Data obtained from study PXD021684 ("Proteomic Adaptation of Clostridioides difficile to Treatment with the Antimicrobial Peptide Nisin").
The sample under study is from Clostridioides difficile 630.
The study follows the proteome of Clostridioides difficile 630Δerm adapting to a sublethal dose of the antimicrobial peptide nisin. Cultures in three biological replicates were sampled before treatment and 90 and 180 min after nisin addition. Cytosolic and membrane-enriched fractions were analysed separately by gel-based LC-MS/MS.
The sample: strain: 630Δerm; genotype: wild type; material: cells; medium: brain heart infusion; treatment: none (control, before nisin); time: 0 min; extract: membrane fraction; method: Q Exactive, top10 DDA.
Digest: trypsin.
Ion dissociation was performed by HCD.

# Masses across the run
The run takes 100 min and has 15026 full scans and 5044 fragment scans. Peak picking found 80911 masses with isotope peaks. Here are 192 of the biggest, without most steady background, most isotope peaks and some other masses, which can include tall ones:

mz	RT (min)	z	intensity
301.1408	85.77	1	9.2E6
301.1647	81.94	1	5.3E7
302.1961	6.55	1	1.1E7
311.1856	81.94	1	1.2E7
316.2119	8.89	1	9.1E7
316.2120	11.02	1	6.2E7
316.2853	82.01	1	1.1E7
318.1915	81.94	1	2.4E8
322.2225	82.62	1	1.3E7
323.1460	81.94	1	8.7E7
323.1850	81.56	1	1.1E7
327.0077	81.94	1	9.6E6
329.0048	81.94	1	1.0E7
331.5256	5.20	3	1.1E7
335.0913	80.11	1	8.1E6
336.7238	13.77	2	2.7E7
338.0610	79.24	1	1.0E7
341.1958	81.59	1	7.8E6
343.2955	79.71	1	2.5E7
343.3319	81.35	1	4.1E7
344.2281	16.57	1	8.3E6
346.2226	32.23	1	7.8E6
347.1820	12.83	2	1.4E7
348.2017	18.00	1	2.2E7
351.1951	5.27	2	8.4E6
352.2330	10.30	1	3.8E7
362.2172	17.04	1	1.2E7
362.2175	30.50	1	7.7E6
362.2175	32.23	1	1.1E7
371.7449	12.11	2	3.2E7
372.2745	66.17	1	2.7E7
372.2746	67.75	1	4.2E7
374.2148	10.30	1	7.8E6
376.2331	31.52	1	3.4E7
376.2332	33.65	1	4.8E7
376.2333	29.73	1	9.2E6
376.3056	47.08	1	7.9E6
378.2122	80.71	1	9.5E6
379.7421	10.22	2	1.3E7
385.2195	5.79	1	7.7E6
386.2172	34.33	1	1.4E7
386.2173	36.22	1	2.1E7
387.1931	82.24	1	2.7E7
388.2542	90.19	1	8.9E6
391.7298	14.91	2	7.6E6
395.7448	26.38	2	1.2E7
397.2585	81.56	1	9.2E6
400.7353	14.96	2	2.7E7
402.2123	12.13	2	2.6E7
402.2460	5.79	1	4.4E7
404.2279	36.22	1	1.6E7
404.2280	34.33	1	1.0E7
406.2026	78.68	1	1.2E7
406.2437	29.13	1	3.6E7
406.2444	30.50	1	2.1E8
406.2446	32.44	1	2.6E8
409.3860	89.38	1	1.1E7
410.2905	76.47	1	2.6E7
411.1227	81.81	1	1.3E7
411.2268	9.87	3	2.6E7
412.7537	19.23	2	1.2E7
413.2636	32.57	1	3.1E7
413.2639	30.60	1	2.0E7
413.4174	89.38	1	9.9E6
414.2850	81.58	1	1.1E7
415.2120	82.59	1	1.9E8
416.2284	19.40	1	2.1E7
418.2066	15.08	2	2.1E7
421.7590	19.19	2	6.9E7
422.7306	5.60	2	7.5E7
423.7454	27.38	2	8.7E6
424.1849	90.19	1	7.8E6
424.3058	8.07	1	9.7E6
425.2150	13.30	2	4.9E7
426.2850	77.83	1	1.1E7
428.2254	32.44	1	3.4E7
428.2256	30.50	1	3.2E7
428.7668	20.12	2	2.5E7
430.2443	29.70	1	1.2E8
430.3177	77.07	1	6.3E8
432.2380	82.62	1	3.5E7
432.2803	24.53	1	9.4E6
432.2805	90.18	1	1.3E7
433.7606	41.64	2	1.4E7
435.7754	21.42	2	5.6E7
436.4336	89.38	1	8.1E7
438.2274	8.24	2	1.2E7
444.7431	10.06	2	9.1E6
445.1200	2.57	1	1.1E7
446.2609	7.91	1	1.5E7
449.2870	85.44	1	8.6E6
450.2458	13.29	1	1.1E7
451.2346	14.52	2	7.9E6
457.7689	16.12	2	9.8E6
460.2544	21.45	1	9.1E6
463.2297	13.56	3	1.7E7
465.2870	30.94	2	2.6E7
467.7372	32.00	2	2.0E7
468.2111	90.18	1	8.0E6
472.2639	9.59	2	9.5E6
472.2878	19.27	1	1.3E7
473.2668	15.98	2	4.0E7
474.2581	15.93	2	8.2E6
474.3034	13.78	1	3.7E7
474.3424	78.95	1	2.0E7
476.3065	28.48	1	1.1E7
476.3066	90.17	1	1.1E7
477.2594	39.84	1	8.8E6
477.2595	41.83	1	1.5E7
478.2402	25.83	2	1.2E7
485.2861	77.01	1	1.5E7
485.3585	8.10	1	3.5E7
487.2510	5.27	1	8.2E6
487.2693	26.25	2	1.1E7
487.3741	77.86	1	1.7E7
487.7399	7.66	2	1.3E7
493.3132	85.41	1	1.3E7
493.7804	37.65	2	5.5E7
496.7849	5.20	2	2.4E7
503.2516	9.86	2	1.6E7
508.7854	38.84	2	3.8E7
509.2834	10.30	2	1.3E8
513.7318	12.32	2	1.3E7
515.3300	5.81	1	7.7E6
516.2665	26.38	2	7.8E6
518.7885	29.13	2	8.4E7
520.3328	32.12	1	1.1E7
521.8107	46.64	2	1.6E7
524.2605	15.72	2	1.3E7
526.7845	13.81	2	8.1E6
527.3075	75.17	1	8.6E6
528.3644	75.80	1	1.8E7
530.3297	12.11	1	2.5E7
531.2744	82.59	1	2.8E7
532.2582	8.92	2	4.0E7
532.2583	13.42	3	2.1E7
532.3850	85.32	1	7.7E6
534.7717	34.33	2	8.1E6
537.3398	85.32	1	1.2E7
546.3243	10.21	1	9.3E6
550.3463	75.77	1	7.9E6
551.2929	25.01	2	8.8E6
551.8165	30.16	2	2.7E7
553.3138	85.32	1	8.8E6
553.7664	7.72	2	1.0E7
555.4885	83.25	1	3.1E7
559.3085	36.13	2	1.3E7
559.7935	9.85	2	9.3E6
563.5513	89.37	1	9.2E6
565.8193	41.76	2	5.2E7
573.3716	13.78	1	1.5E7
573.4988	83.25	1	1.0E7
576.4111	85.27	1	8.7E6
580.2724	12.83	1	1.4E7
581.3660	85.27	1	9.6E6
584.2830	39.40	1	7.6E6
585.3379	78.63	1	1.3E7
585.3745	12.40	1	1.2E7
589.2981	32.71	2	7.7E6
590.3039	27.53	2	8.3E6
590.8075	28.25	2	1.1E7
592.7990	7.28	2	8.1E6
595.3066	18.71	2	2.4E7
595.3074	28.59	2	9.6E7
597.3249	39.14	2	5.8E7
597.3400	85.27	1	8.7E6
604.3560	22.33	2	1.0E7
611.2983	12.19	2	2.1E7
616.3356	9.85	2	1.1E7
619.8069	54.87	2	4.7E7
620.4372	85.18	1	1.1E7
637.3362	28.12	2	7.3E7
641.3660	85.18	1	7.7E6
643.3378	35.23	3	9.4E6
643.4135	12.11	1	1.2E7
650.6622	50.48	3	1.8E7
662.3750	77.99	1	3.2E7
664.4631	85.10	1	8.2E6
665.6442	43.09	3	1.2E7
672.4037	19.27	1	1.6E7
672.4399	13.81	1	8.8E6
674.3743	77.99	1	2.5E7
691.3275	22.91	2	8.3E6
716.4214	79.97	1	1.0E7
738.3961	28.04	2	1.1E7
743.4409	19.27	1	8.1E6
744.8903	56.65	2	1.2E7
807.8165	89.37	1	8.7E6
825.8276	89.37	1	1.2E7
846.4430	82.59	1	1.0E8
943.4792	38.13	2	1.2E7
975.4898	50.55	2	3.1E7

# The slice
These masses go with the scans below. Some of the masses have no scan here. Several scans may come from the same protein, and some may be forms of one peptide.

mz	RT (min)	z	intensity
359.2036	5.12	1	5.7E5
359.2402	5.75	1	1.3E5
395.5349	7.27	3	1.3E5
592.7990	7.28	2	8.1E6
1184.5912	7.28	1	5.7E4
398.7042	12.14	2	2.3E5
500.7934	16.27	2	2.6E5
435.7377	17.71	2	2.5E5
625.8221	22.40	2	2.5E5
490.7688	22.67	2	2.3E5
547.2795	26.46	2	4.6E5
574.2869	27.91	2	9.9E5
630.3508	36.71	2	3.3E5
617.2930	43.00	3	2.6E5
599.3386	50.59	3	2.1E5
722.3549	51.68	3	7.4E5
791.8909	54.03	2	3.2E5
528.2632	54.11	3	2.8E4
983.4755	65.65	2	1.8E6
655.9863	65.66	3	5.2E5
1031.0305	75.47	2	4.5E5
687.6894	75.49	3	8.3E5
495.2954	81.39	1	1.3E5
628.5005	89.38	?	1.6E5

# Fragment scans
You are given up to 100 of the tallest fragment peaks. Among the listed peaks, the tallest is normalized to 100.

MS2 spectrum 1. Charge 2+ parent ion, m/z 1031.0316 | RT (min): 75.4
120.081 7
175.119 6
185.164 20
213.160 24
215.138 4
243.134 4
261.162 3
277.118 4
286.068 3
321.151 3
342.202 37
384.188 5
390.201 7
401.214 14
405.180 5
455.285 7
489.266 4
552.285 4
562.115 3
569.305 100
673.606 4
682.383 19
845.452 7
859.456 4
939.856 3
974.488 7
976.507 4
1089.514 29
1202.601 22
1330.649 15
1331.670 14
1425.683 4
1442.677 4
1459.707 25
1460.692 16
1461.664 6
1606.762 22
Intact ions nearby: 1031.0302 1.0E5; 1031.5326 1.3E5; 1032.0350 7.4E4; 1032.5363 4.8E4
Assigned peaks: y1 (175.12), y3 (401.21), y5 (569.31), y6 (682.38), y7 (845.45), y8 (974.49), y9 (1089.51), y10 (1202.60), y11 (1330.65), y12 (1459.71), y13 (1606.76), b2 (213.16), b3 (342.20), b4 (455.29), b7 (859.46), y3-NH3 (384.19), y5-NH3 (552.29), y12-NH3 (1442.68), a2 (185.16), internal-EL-CO (215.14), internal-EL (243.13), internal-FE (277.12), internal-ELF (390.20), internal-FEQ (405.18), F immonium (120.08)
Proposed sequence: IVELFEQIDEYIPAPER
Confidence in the match: confident, 99%
Source protein: Elongation factor Tu (tuf1, Q18CE4)

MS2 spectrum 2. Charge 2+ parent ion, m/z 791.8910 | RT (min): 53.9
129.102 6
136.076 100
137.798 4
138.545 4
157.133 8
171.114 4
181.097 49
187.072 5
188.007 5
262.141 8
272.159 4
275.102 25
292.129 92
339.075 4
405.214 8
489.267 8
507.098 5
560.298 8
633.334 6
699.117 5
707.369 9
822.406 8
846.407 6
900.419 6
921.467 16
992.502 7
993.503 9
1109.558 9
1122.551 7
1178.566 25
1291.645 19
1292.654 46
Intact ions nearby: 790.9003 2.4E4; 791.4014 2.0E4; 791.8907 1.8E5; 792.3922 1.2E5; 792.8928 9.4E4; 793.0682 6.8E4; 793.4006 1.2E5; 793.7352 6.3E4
Assigned peaks: y2 (262.14), y4 (489.27), y5 (560.30), y6 (707.37), y7 (822.41), y8 (921.47), y9 (992.50), y11 (1178.57), y12 (1291.65), b2 (292.13), b3 (405.21), y1-H2O (129.10), b2-NH3 (275.10), internal-LG (171.11), internal-GE (187.07), Y immonium (136.08), y9 isotope (993.50)
Proposed sequence: YQLGEAVDFANIDK
Confidence in the match: confident, 99%
Source protein: Elongation factor Tu (tuf1, Q18CE4)

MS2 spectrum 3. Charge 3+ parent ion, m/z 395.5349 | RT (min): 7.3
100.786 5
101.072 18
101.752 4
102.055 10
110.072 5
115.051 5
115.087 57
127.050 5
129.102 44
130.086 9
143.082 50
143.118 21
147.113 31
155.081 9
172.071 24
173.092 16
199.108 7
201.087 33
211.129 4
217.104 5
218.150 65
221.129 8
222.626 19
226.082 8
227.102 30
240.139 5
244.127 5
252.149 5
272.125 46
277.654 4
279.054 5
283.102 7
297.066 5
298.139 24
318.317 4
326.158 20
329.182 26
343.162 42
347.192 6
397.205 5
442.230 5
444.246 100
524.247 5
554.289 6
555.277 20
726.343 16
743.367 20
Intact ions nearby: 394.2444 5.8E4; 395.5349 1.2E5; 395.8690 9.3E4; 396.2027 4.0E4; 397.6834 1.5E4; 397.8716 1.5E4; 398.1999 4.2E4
Assigned peaks: y1 (147.11), y2 (218.15), y3 (347.19), y4 (444.25), y4 2+ (222.63), y7 (743.37), b2 (143.08), b3 (272.13), b4 (343.16), b5 (442.23), y1-H2O (129.10), y1-NH3 (130.09), y3-H2O (329.18), y5-H2O (554.29), y5-NH3 (555.28), y5-H2O 2+ (277.65), y7-NH3 (726.34), a2 (115.09), a3 (244.13), internal-GN (172.07), internal-AE-CO (173.09), internal-PE-CO (199.11), internal-AE (201.09), internal-PE (227.10), internal-PEA (298.14), Q immonium (101.07), E immonium (102.06)
Proposed sequence: AAEAVGNQPEAK
Confidence in the match: confident, 99%
Source protein: ATP synthase subunit c (atpE, Q180X0)

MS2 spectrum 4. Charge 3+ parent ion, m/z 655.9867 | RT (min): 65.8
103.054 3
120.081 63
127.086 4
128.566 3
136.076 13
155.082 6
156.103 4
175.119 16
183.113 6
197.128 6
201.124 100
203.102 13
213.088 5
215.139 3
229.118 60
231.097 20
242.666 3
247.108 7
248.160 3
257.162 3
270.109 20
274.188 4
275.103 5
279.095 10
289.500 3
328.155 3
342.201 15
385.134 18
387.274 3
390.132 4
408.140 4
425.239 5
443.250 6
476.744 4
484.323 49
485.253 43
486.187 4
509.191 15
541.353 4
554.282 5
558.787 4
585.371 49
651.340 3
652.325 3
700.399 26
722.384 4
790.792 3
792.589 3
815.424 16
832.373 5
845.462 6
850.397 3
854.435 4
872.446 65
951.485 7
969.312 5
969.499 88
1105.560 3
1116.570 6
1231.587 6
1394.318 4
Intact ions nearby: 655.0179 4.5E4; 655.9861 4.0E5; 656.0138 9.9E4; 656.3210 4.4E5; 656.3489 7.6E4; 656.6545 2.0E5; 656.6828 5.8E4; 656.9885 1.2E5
Assigned peaks: y1 (175.12), y2 (274.19), y3 (387.27), y4 (484.32), y4 2+ (242.67), y5 (585.37), y6 (700.40), y7 (815.42), y8 (872.45), y9 (969.50), y9 2+ (485.25), y10 (1116.57), y10 2+ (558.79), y11 (1231.59), b2 (229.12), b3 (342.20), b4 (443.25), y2-NH3 (257.16), y8-H2O (854.44), y9-H2O (951.49), y9-NH3 2+ (476.74), b4-H2O (425.24), b5-H2O (554.28), b7-H2O (832.37), a2 (201.12), internal-PG-CO (127.09), internal-PG (155.08), internal-LT-H2O (197.13), internal-TE-CO (203.10), internal-TE-H2O (213.09), internal-LT (215.14), internal-TE (231.10), internal-PGD (270.11), internal-YD (279.10), internal-PGDD (385.13), internal-EYD-H2O (390.13), internal-EYD (408.14), internal-TEYD (509.19), F immonium (120.08), Y immonium (136.08)
Proposed sequence: DLLTEYDFPGDDTPIVR
Confidence in the match: confident, 99%
Source protein: Elongation factor Tu (tuf1, Q18CE4)

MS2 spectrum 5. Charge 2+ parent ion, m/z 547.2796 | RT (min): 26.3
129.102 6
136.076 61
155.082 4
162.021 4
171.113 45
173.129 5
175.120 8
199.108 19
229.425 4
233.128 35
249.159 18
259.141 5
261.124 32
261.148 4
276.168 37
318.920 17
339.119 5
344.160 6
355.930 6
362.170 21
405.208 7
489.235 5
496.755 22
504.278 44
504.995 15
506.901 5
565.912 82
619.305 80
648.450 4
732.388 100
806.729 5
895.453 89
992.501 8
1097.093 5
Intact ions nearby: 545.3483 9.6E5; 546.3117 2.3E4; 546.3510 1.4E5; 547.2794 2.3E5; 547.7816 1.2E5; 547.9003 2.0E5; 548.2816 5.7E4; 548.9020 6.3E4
Assigned peaks: y1 (175.12), y2 (276.17), y3 (405.21), y4 (504.28), y5 (619.31), y6 (732.39), y7 (895.45), y8 (992.50), y8 2+ (496.76), b2 (199.11), b3 (362.17), y2-NH3 (259.14), b3-H2O (344.16), a2 (171.11), internal-PY-CO (233.13), internal-PY (261.12), internal-PYID (489.24), Y immonium (136.08)
Proposed sequence: TPYIDVETR
Confidence in the match: confident, 99%
Source protein: Ferrous iron transport protein B (feoB1, Q18BZ8)

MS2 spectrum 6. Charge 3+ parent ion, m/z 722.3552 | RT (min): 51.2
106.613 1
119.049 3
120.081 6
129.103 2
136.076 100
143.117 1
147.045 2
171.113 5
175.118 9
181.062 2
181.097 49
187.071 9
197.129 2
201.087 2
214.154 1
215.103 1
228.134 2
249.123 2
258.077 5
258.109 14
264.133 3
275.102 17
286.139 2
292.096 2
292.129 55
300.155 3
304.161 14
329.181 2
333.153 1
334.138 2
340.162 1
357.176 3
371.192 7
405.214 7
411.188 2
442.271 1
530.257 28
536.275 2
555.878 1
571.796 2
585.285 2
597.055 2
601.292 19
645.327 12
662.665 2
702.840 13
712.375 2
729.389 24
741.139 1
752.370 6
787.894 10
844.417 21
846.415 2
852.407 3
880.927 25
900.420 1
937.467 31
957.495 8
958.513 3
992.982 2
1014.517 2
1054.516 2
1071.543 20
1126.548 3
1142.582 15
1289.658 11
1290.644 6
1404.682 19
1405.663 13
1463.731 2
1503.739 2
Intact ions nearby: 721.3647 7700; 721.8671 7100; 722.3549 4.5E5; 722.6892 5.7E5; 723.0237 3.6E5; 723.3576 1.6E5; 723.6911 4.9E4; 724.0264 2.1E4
Compared with scan 2, the neutral mass is about 582.28 Da heavier. Shared peaks include scan 2's b2 and b3. Shifted by that mass: scan 2's y2 to 844.42 (y7 here), y4 to 1071.54 (y9 here), y5 to 1142.58 (y10 here), y6 to 1289.66 (y11 here), y7 to 1404.68 (y12 here).
Assigned peaks: y1 (175.12), y2 (304.16), y4 (530.26), y5 (601.29), y6 (729.39), y7 (844.42), y8 (957.50), y9 (1071.54), y9 2+ (536.28), y10 (1142.58), y10 2+ (571.80), y11 (1289.66), y11 2+ (645.33), y12 (1404.68), y12 2+ (702.84), y13 (1503.74), y13 2+ (752.37), y14 2+ (787.89), y15 2+ (852.41), y16 2+ (880.93), y17 2+ (937.47), b2 (292.13), b3 (405.21), y9-NH3 (1054.52), y18-NH3 2+ (992.98), b2-NH3 (275.10), a2 (264.13), internal-LG-CO (143.12), internal-LG (171.11), internal-GE (187.07), internal-EA (201.09), internal-VD (215.10), internal-NI (228.13), internal-GEA (258.11), internal-AVD (286.14), internal-LGE (300.16), internal-FAN (333.15), internal-DFA (334.14), internal-GEAV (357.18), internal-LGEA (371.19), F immonium (120.08), Y immonium (136.08)
Proposed sequence: YQLGEAVDFANIDKAPEER
Confidence in the match: confident, 99%
Source protein: Elongation factor Tu (tuf1, Q18CE4)

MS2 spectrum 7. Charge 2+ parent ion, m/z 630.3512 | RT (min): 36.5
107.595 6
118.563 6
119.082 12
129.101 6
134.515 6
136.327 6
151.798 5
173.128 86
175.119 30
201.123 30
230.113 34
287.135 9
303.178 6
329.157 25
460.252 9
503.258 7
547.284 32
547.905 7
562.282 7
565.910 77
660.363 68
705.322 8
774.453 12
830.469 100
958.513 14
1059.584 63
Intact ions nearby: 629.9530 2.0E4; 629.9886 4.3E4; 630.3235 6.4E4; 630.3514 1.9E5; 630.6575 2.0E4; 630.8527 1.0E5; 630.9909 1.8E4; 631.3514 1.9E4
Assigned peaks: y1 (175.12), y4 (460.25), y5 (547.28), y6 (660.36), y8 (830.47), y9 (958.51), y10 (1059.58), b2 (201.12), a2 (173.13), internal-TQ (230.11), internal-TQG (287.14)
Proposed sequence: TVTQGIISGLDR
Confidence in the match: confident, 99%
Source protein: Serine protease, HrtA family (CD630_32840, Q180C8)

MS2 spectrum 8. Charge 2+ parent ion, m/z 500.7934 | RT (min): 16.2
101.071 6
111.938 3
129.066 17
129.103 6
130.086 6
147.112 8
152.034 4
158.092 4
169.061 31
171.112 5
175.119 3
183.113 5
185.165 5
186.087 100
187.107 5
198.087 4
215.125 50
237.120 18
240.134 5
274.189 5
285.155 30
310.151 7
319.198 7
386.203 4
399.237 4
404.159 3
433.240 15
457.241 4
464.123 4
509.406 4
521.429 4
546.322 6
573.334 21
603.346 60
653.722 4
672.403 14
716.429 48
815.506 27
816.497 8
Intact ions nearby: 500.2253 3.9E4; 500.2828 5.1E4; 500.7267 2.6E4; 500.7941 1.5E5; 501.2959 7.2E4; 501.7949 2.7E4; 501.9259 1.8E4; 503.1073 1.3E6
Assigned peaks: y1 (147.11), y3 (319.20), y4 (433.24), y5 (546.32), y6 (603.35), y7 (716.43), y8 (815.51), b2 (186.09), b3 (285.16), y1-H2O (129.10), y1-NH3 (130.09), b2-NH3 (169.06), a2 (158.09), internal-IG (171.11), internal-GINT (386.20), Q immonium (101.07)
Proposed sequence: GQVIGINTAK
Confidence in the match: confident, 99%
Source protein: Serine protease, HrtA family (CD630_32840, Q180C8)

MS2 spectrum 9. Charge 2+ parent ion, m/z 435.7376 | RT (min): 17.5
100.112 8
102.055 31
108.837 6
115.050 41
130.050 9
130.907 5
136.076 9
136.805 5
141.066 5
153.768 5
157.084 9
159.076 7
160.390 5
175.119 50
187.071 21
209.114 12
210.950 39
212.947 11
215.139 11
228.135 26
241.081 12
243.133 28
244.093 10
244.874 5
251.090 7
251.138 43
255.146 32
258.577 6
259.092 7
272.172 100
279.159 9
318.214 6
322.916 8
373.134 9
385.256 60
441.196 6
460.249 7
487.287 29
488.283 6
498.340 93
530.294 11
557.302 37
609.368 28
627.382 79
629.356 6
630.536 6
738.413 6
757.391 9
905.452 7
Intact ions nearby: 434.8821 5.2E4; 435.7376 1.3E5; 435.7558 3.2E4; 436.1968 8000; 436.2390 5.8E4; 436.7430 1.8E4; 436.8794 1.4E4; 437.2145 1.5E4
Assigned peaks: y1 (175.12), y2 (272.17), y3 (385.26), y4 (498.34), y5 (627.38), b2 (115.05), b3 (244.09), b4 (373.13), y2-NH3 (255.15), y5-H2O (609.37), y6-H2O (738.41), internal-GE-CO (159.08), internal-GE (187.07), internal-EI-CO (215.14), internal-EE-H2O (241.08), internal-EI (243.13), internal-EE (259.09), E immonium (102.06)
Proposed sequence: GGEEIIPR
Confidence in the match: confident, 99%
Source protein: Chloride ion channel protein (CD630_06060, X1W3M4)

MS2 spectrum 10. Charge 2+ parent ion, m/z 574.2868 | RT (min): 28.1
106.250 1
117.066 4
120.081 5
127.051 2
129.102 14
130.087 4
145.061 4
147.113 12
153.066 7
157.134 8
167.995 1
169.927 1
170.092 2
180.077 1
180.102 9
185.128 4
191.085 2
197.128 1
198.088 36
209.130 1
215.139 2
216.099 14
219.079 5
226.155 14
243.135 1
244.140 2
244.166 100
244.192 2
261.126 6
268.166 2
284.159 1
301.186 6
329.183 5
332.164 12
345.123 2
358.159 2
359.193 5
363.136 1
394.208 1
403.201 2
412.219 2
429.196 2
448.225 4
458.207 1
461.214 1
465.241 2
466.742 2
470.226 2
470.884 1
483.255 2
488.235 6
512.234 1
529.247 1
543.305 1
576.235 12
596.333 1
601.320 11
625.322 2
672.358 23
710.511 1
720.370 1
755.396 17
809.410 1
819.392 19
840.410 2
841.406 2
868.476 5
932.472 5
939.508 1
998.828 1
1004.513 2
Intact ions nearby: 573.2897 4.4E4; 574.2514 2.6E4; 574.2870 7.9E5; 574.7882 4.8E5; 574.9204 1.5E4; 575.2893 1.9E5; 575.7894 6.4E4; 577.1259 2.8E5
Assigned peaks: y1 (147.11), y2 (244.17), y3 (359.19), y4 (488.24), y5 (601.32), y6 (672.36), y7 (819.39), y8 (932.47), y8 2+ (466.74), b2 (145.06), b3 (216.10), b4 (329.18), y1-H2O (129.10), y1-NH3 (130.09), y2-H2O (226.16), y4-H2O (470.23), y7-CH4SO (755.40), y8-CH4SO (868.48), b2-H2O (127.05), b3-H2O (198.09), b5-CH4SO (412.22), b5-H2O (458.21), b6-CH4SO (483.26), b6-H2O (529.25), b9-CH4SO (840.41), a2 (117.07), a4 (301.19), internal-AL-CO (157.13), internal-AL (185.13), internal-M[Oxidation]A-CO (191.09), internal-LE-CO (215.14), internal-M[Oxidation]A (219.08), internal-LE (243.14), internal-LM[Oxidation] (261.13), internal-ALM[Oxidation] (332.16), internal-LED (358.16), internal-ALM[Oxidation]A (403.20), internal-ALED (429.20)
Proposed sequence: GSALM[Oxidation]ALEDPK
Confidence in the match: confident, 99%
Source protein: Elongation factor Tu (tuf1, Q18CE4)

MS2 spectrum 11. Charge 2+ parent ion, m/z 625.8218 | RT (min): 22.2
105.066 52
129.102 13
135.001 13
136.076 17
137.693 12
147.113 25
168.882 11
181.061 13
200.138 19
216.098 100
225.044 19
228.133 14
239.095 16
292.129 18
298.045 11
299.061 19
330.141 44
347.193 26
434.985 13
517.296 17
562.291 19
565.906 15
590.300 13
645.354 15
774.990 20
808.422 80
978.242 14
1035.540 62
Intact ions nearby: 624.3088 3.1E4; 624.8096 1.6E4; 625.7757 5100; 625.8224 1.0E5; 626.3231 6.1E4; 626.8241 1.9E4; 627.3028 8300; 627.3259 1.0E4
Assigned peaks: y1 (147.11), y3 (347.19), y5 (517.30), y6 (645.35), y7 (808.42), y9 (1035.54), b2 (216.10), b3 (330.14), y1-H2O (129.10), internal-NI-CO (200.14), internal-NI (228.13), internal-YQ (292.13), Y immonium (136.08)
Proposed sequence: SQNIYQAVAEK
Confidence in the match: confident, 99%
Source protein: Serine protease, HrtA family (CD630_32840, Q180C8)

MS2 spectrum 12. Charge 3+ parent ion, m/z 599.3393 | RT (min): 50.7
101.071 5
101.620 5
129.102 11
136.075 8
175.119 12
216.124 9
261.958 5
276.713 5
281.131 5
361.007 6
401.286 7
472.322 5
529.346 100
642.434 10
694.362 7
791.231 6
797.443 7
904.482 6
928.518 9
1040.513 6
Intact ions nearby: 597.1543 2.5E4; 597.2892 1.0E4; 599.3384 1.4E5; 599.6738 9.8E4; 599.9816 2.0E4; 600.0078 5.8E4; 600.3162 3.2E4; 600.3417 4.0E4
Assigned peaks: y1 (175.12), y3 (401.29), y4 (472.32), y5 (529.35), y6 (642.43), y9 (928.52), b7 (797.44), Q immonium (101.07)
Proposed sequence: KLLDQAQAGDNIGALLR
Confidence in the match: fairly confident, 90%
Source protein: Elongation factor Tu (tuf1, Q18CE4)

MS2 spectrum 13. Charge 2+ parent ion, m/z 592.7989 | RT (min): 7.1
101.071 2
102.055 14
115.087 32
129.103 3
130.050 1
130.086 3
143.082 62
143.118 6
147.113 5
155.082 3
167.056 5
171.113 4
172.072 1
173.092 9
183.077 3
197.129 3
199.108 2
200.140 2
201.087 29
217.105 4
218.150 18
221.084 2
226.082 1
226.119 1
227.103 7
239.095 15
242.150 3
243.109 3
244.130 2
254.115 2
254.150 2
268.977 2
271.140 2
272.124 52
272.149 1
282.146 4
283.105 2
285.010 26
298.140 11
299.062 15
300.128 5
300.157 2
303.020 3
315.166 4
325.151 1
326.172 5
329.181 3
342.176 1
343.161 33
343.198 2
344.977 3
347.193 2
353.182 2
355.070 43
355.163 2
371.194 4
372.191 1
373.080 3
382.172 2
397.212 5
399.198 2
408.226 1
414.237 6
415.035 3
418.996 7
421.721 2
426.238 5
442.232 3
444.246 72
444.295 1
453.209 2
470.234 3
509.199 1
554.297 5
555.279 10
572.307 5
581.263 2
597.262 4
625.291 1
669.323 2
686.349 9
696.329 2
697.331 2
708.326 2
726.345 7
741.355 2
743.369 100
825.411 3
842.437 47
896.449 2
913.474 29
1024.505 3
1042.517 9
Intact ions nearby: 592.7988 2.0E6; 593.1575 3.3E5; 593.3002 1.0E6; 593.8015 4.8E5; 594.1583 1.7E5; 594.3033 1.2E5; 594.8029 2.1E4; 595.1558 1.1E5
Same neutral mass as scan 3, in a different charge state and at about the same time. Recurring here: scan 3's b3, b4, b5, y1, y2, y3, y4 and y7.
Assigned peaks: y1 (147.11), y2 (218.15), y3 (347.19), y4 (444.25), y5 (572.31), y6 (686.35), y7 (743.37), y7 2+ (372.19), y8 (842.44), y8 2+ (421.72), y9 (913.47), y10 (1042.52), b2 (143.08), b3 (272.12), b4 (343.16), b5 (442.23), b8 (741.36), y1-H2O (129.10), y1-NH3 (130.09), y2-H2O (200.14), y3-H2O (329.18), y4-H2O (426.24), y5-H2O (554.30), y5-NH3 (555.28), y6-NH3 (669.32), y7-NH3 (726.35), y8-NH3 (825.41), y9-NH3 (896.45), y10-H2O (1024.51), b3-H2O (254.12), b4-H2O (325.15), a2 (115.09), a3 (244.13), a4 (315.17), a5 (414.24), internal-AV-CO (143.12), internal-AV (171.11), internal-GN (172.07), internal-AE-CO (173.09), internal-AE-H2O (183.08), internal-PE-CO (199.11), internal-AE (201.09), internal-QP (226.12), internal-PE (227.10), internal-NQ (243.11), internal-VGN (271.14), internal-EAV-H2O (282.15), internal-PEA (298.14), internal-GNQ (300.13), internal-EAV (300.16), internal-AVGN (342.18), internal-QPE (355.16), internal-AEAV (371.19), internal-VGNQ (399.20), Q immonium (101.07), E immonium (102.06)
Proposed sequence: AAEAVGNQPEAK
Confidence in the match: confident, 99%
Source protein: ATP synthase subunit c (atpE, Q180X0)

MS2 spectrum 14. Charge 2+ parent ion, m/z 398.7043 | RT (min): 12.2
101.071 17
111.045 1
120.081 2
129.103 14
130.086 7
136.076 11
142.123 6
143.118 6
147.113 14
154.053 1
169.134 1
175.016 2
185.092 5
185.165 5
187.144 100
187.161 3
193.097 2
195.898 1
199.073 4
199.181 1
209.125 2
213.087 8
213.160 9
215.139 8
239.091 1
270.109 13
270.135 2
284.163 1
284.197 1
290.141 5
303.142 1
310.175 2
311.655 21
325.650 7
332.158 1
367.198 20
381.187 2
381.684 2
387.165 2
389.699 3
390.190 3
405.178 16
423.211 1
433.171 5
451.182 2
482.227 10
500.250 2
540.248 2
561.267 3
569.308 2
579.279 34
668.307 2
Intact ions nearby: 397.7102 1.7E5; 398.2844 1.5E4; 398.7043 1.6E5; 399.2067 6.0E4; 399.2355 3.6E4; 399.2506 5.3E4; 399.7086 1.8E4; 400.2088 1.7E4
Assigned peaks: nothing assigned
Proposed sequence: not identified

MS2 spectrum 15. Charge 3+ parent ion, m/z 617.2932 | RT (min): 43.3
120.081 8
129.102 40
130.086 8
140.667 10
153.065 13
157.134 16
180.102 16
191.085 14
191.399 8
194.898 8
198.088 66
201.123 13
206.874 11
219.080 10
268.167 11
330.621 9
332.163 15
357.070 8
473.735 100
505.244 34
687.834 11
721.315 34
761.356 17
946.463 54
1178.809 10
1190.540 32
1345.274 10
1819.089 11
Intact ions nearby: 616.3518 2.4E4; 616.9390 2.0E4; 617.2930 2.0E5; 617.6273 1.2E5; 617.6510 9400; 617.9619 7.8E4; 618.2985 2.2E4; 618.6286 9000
Assigned peaks: y4 (505.24), y6 (721.32), y8 (946.46), y8 2+ (473.74), y10 (1190.54), y12 2+ (687.83), y13 2+ (761.36), y1-H2O (129.10), y1-NH3 (130.09), b3-H2O (198.09), internal-M[Oxidation]A-CO (191.09), internal-M[Oxidation]A (219.08), internal-ALM[Oxidation] (332.16)
Proposed sequence: GSALM[Oxidation]ALEDPKSEWGDK
Confidence in the match: fairly confident, 90%
Source protein: Elongation factor Tu (tuf1, Q18CE4)

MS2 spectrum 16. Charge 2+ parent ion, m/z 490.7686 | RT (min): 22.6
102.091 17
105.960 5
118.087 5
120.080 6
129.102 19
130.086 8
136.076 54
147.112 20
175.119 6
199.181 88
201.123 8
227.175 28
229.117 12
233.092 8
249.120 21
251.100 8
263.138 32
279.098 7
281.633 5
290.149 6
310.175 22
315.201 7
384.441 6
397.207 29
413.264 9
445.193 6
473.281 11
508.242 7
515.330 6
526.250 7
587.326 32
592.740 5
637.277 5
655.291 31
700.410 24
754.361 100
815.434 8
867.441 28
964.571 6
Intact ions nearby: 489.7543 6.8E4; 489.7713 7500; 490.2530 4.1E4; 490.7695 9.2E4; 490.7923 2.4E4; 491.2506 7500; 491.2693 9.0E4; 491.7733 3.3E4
Assigned peaks: y1 (147.11), y2 (310.18), y3 (397.21), y4 (526.25), y5 (655.29), y6 (754.36), y7 (867.44), b2 (227.18), y1-H2O (129.10), y1-NH3 (130.09), y4-H2O (508.24), y5-H2O (637.28), a2 (199.18), internal-VE-CO (201.12), internal-VE (229.12), internal-SY-H2O (233.09), internal-SY (251.10), internal-VEES (445.19), Y immonium (136.08)
Proposed sequence: LLVEESYK
Confidence in the match: tentative, 50%
Competing matches: ILVEESYK (tentative, 50%)
Mass alone cannot separate the I and L versions.
Source protein: Membrane protein (CD630_28580, Q183U2)

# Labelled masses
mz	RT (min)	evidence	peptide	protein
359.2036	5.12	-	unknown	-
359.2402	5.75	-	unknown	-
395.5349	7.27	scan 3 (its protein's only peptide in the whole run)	AAEAVGNQPEAK	atpE (rests on one peptide)
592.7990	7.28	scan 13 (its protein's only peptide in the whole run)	AAEAVGNQPEAK	atpE (rests on one peptide)
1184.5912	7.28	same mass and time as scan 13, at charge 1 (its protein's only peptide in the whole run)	AAEAVGNQPEAK	atpE (rests on one peptide)
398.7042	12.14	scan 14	unknown	-
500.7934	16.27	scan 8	GQVIGINTAK	Serine protease, HrtA family (Q180C8)
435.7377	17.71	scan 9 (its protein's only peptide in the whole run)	GGEEIIPR	Chloride ion channel protein (X1W3M4) (rests on one peptide)
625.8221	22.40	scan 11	SQNIYQAVAEK	Serine protease, HrtA family (Q180C8)
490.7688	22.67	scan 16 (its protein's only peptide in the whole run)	LLVEESYK (I or L uncertain)	Membrane protein (Q183U2) (rests on one peptide)
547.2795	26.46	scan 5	TPYIDVETR	feoB1
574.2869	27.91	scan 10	GSALM[Oxidation]ALEDPK	tuf1
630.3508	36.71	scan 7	TVTQGIISGLDR	Serine protease, HrtA family (Q180C8)
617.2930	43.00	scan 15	GSALM[Oxidation]ALEDPKSEWGDK	tuf1
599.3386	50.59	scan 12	KLLDQAQAGDNIGALLR	tuf1
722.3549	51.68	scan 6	YQLGEAVDFANIDKAPEER	tuf1
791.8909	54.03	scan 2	YQLGEAVDFANIDK	tuf1
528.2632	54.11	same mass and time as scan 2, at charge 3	YQLGEAVDFANIDK	tuf1
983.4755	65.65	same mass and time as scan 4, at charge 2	DLLTEYDFPGDDTPIVR	tuf1
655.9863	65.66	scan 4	DLLTEYDFPGDDTPIVR	tuf1
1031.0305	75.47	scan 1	IVELFEQIDEYIPAPER	tuf1
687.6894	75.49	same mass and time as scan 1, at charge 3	IVELFEQIDEYIPAPER	tuf1
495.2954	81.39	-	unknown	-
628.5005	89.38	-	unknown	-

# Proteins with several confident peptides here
- Scans 1, 2, 4, 6, 10, 12 and 15: 7 peptides of Elongation factor Tu (tuf1, Q18CE4). These scans cover residues 40-58, 157-207 and 267-283 of its 397 residues.
- Scans 7, 8 and 11: 3 peptides of Serine protease, HrtA family (CD630_32840, Q180C8). These scans cover residues 53-63, 182-193 and 226-235 of its 359 residues.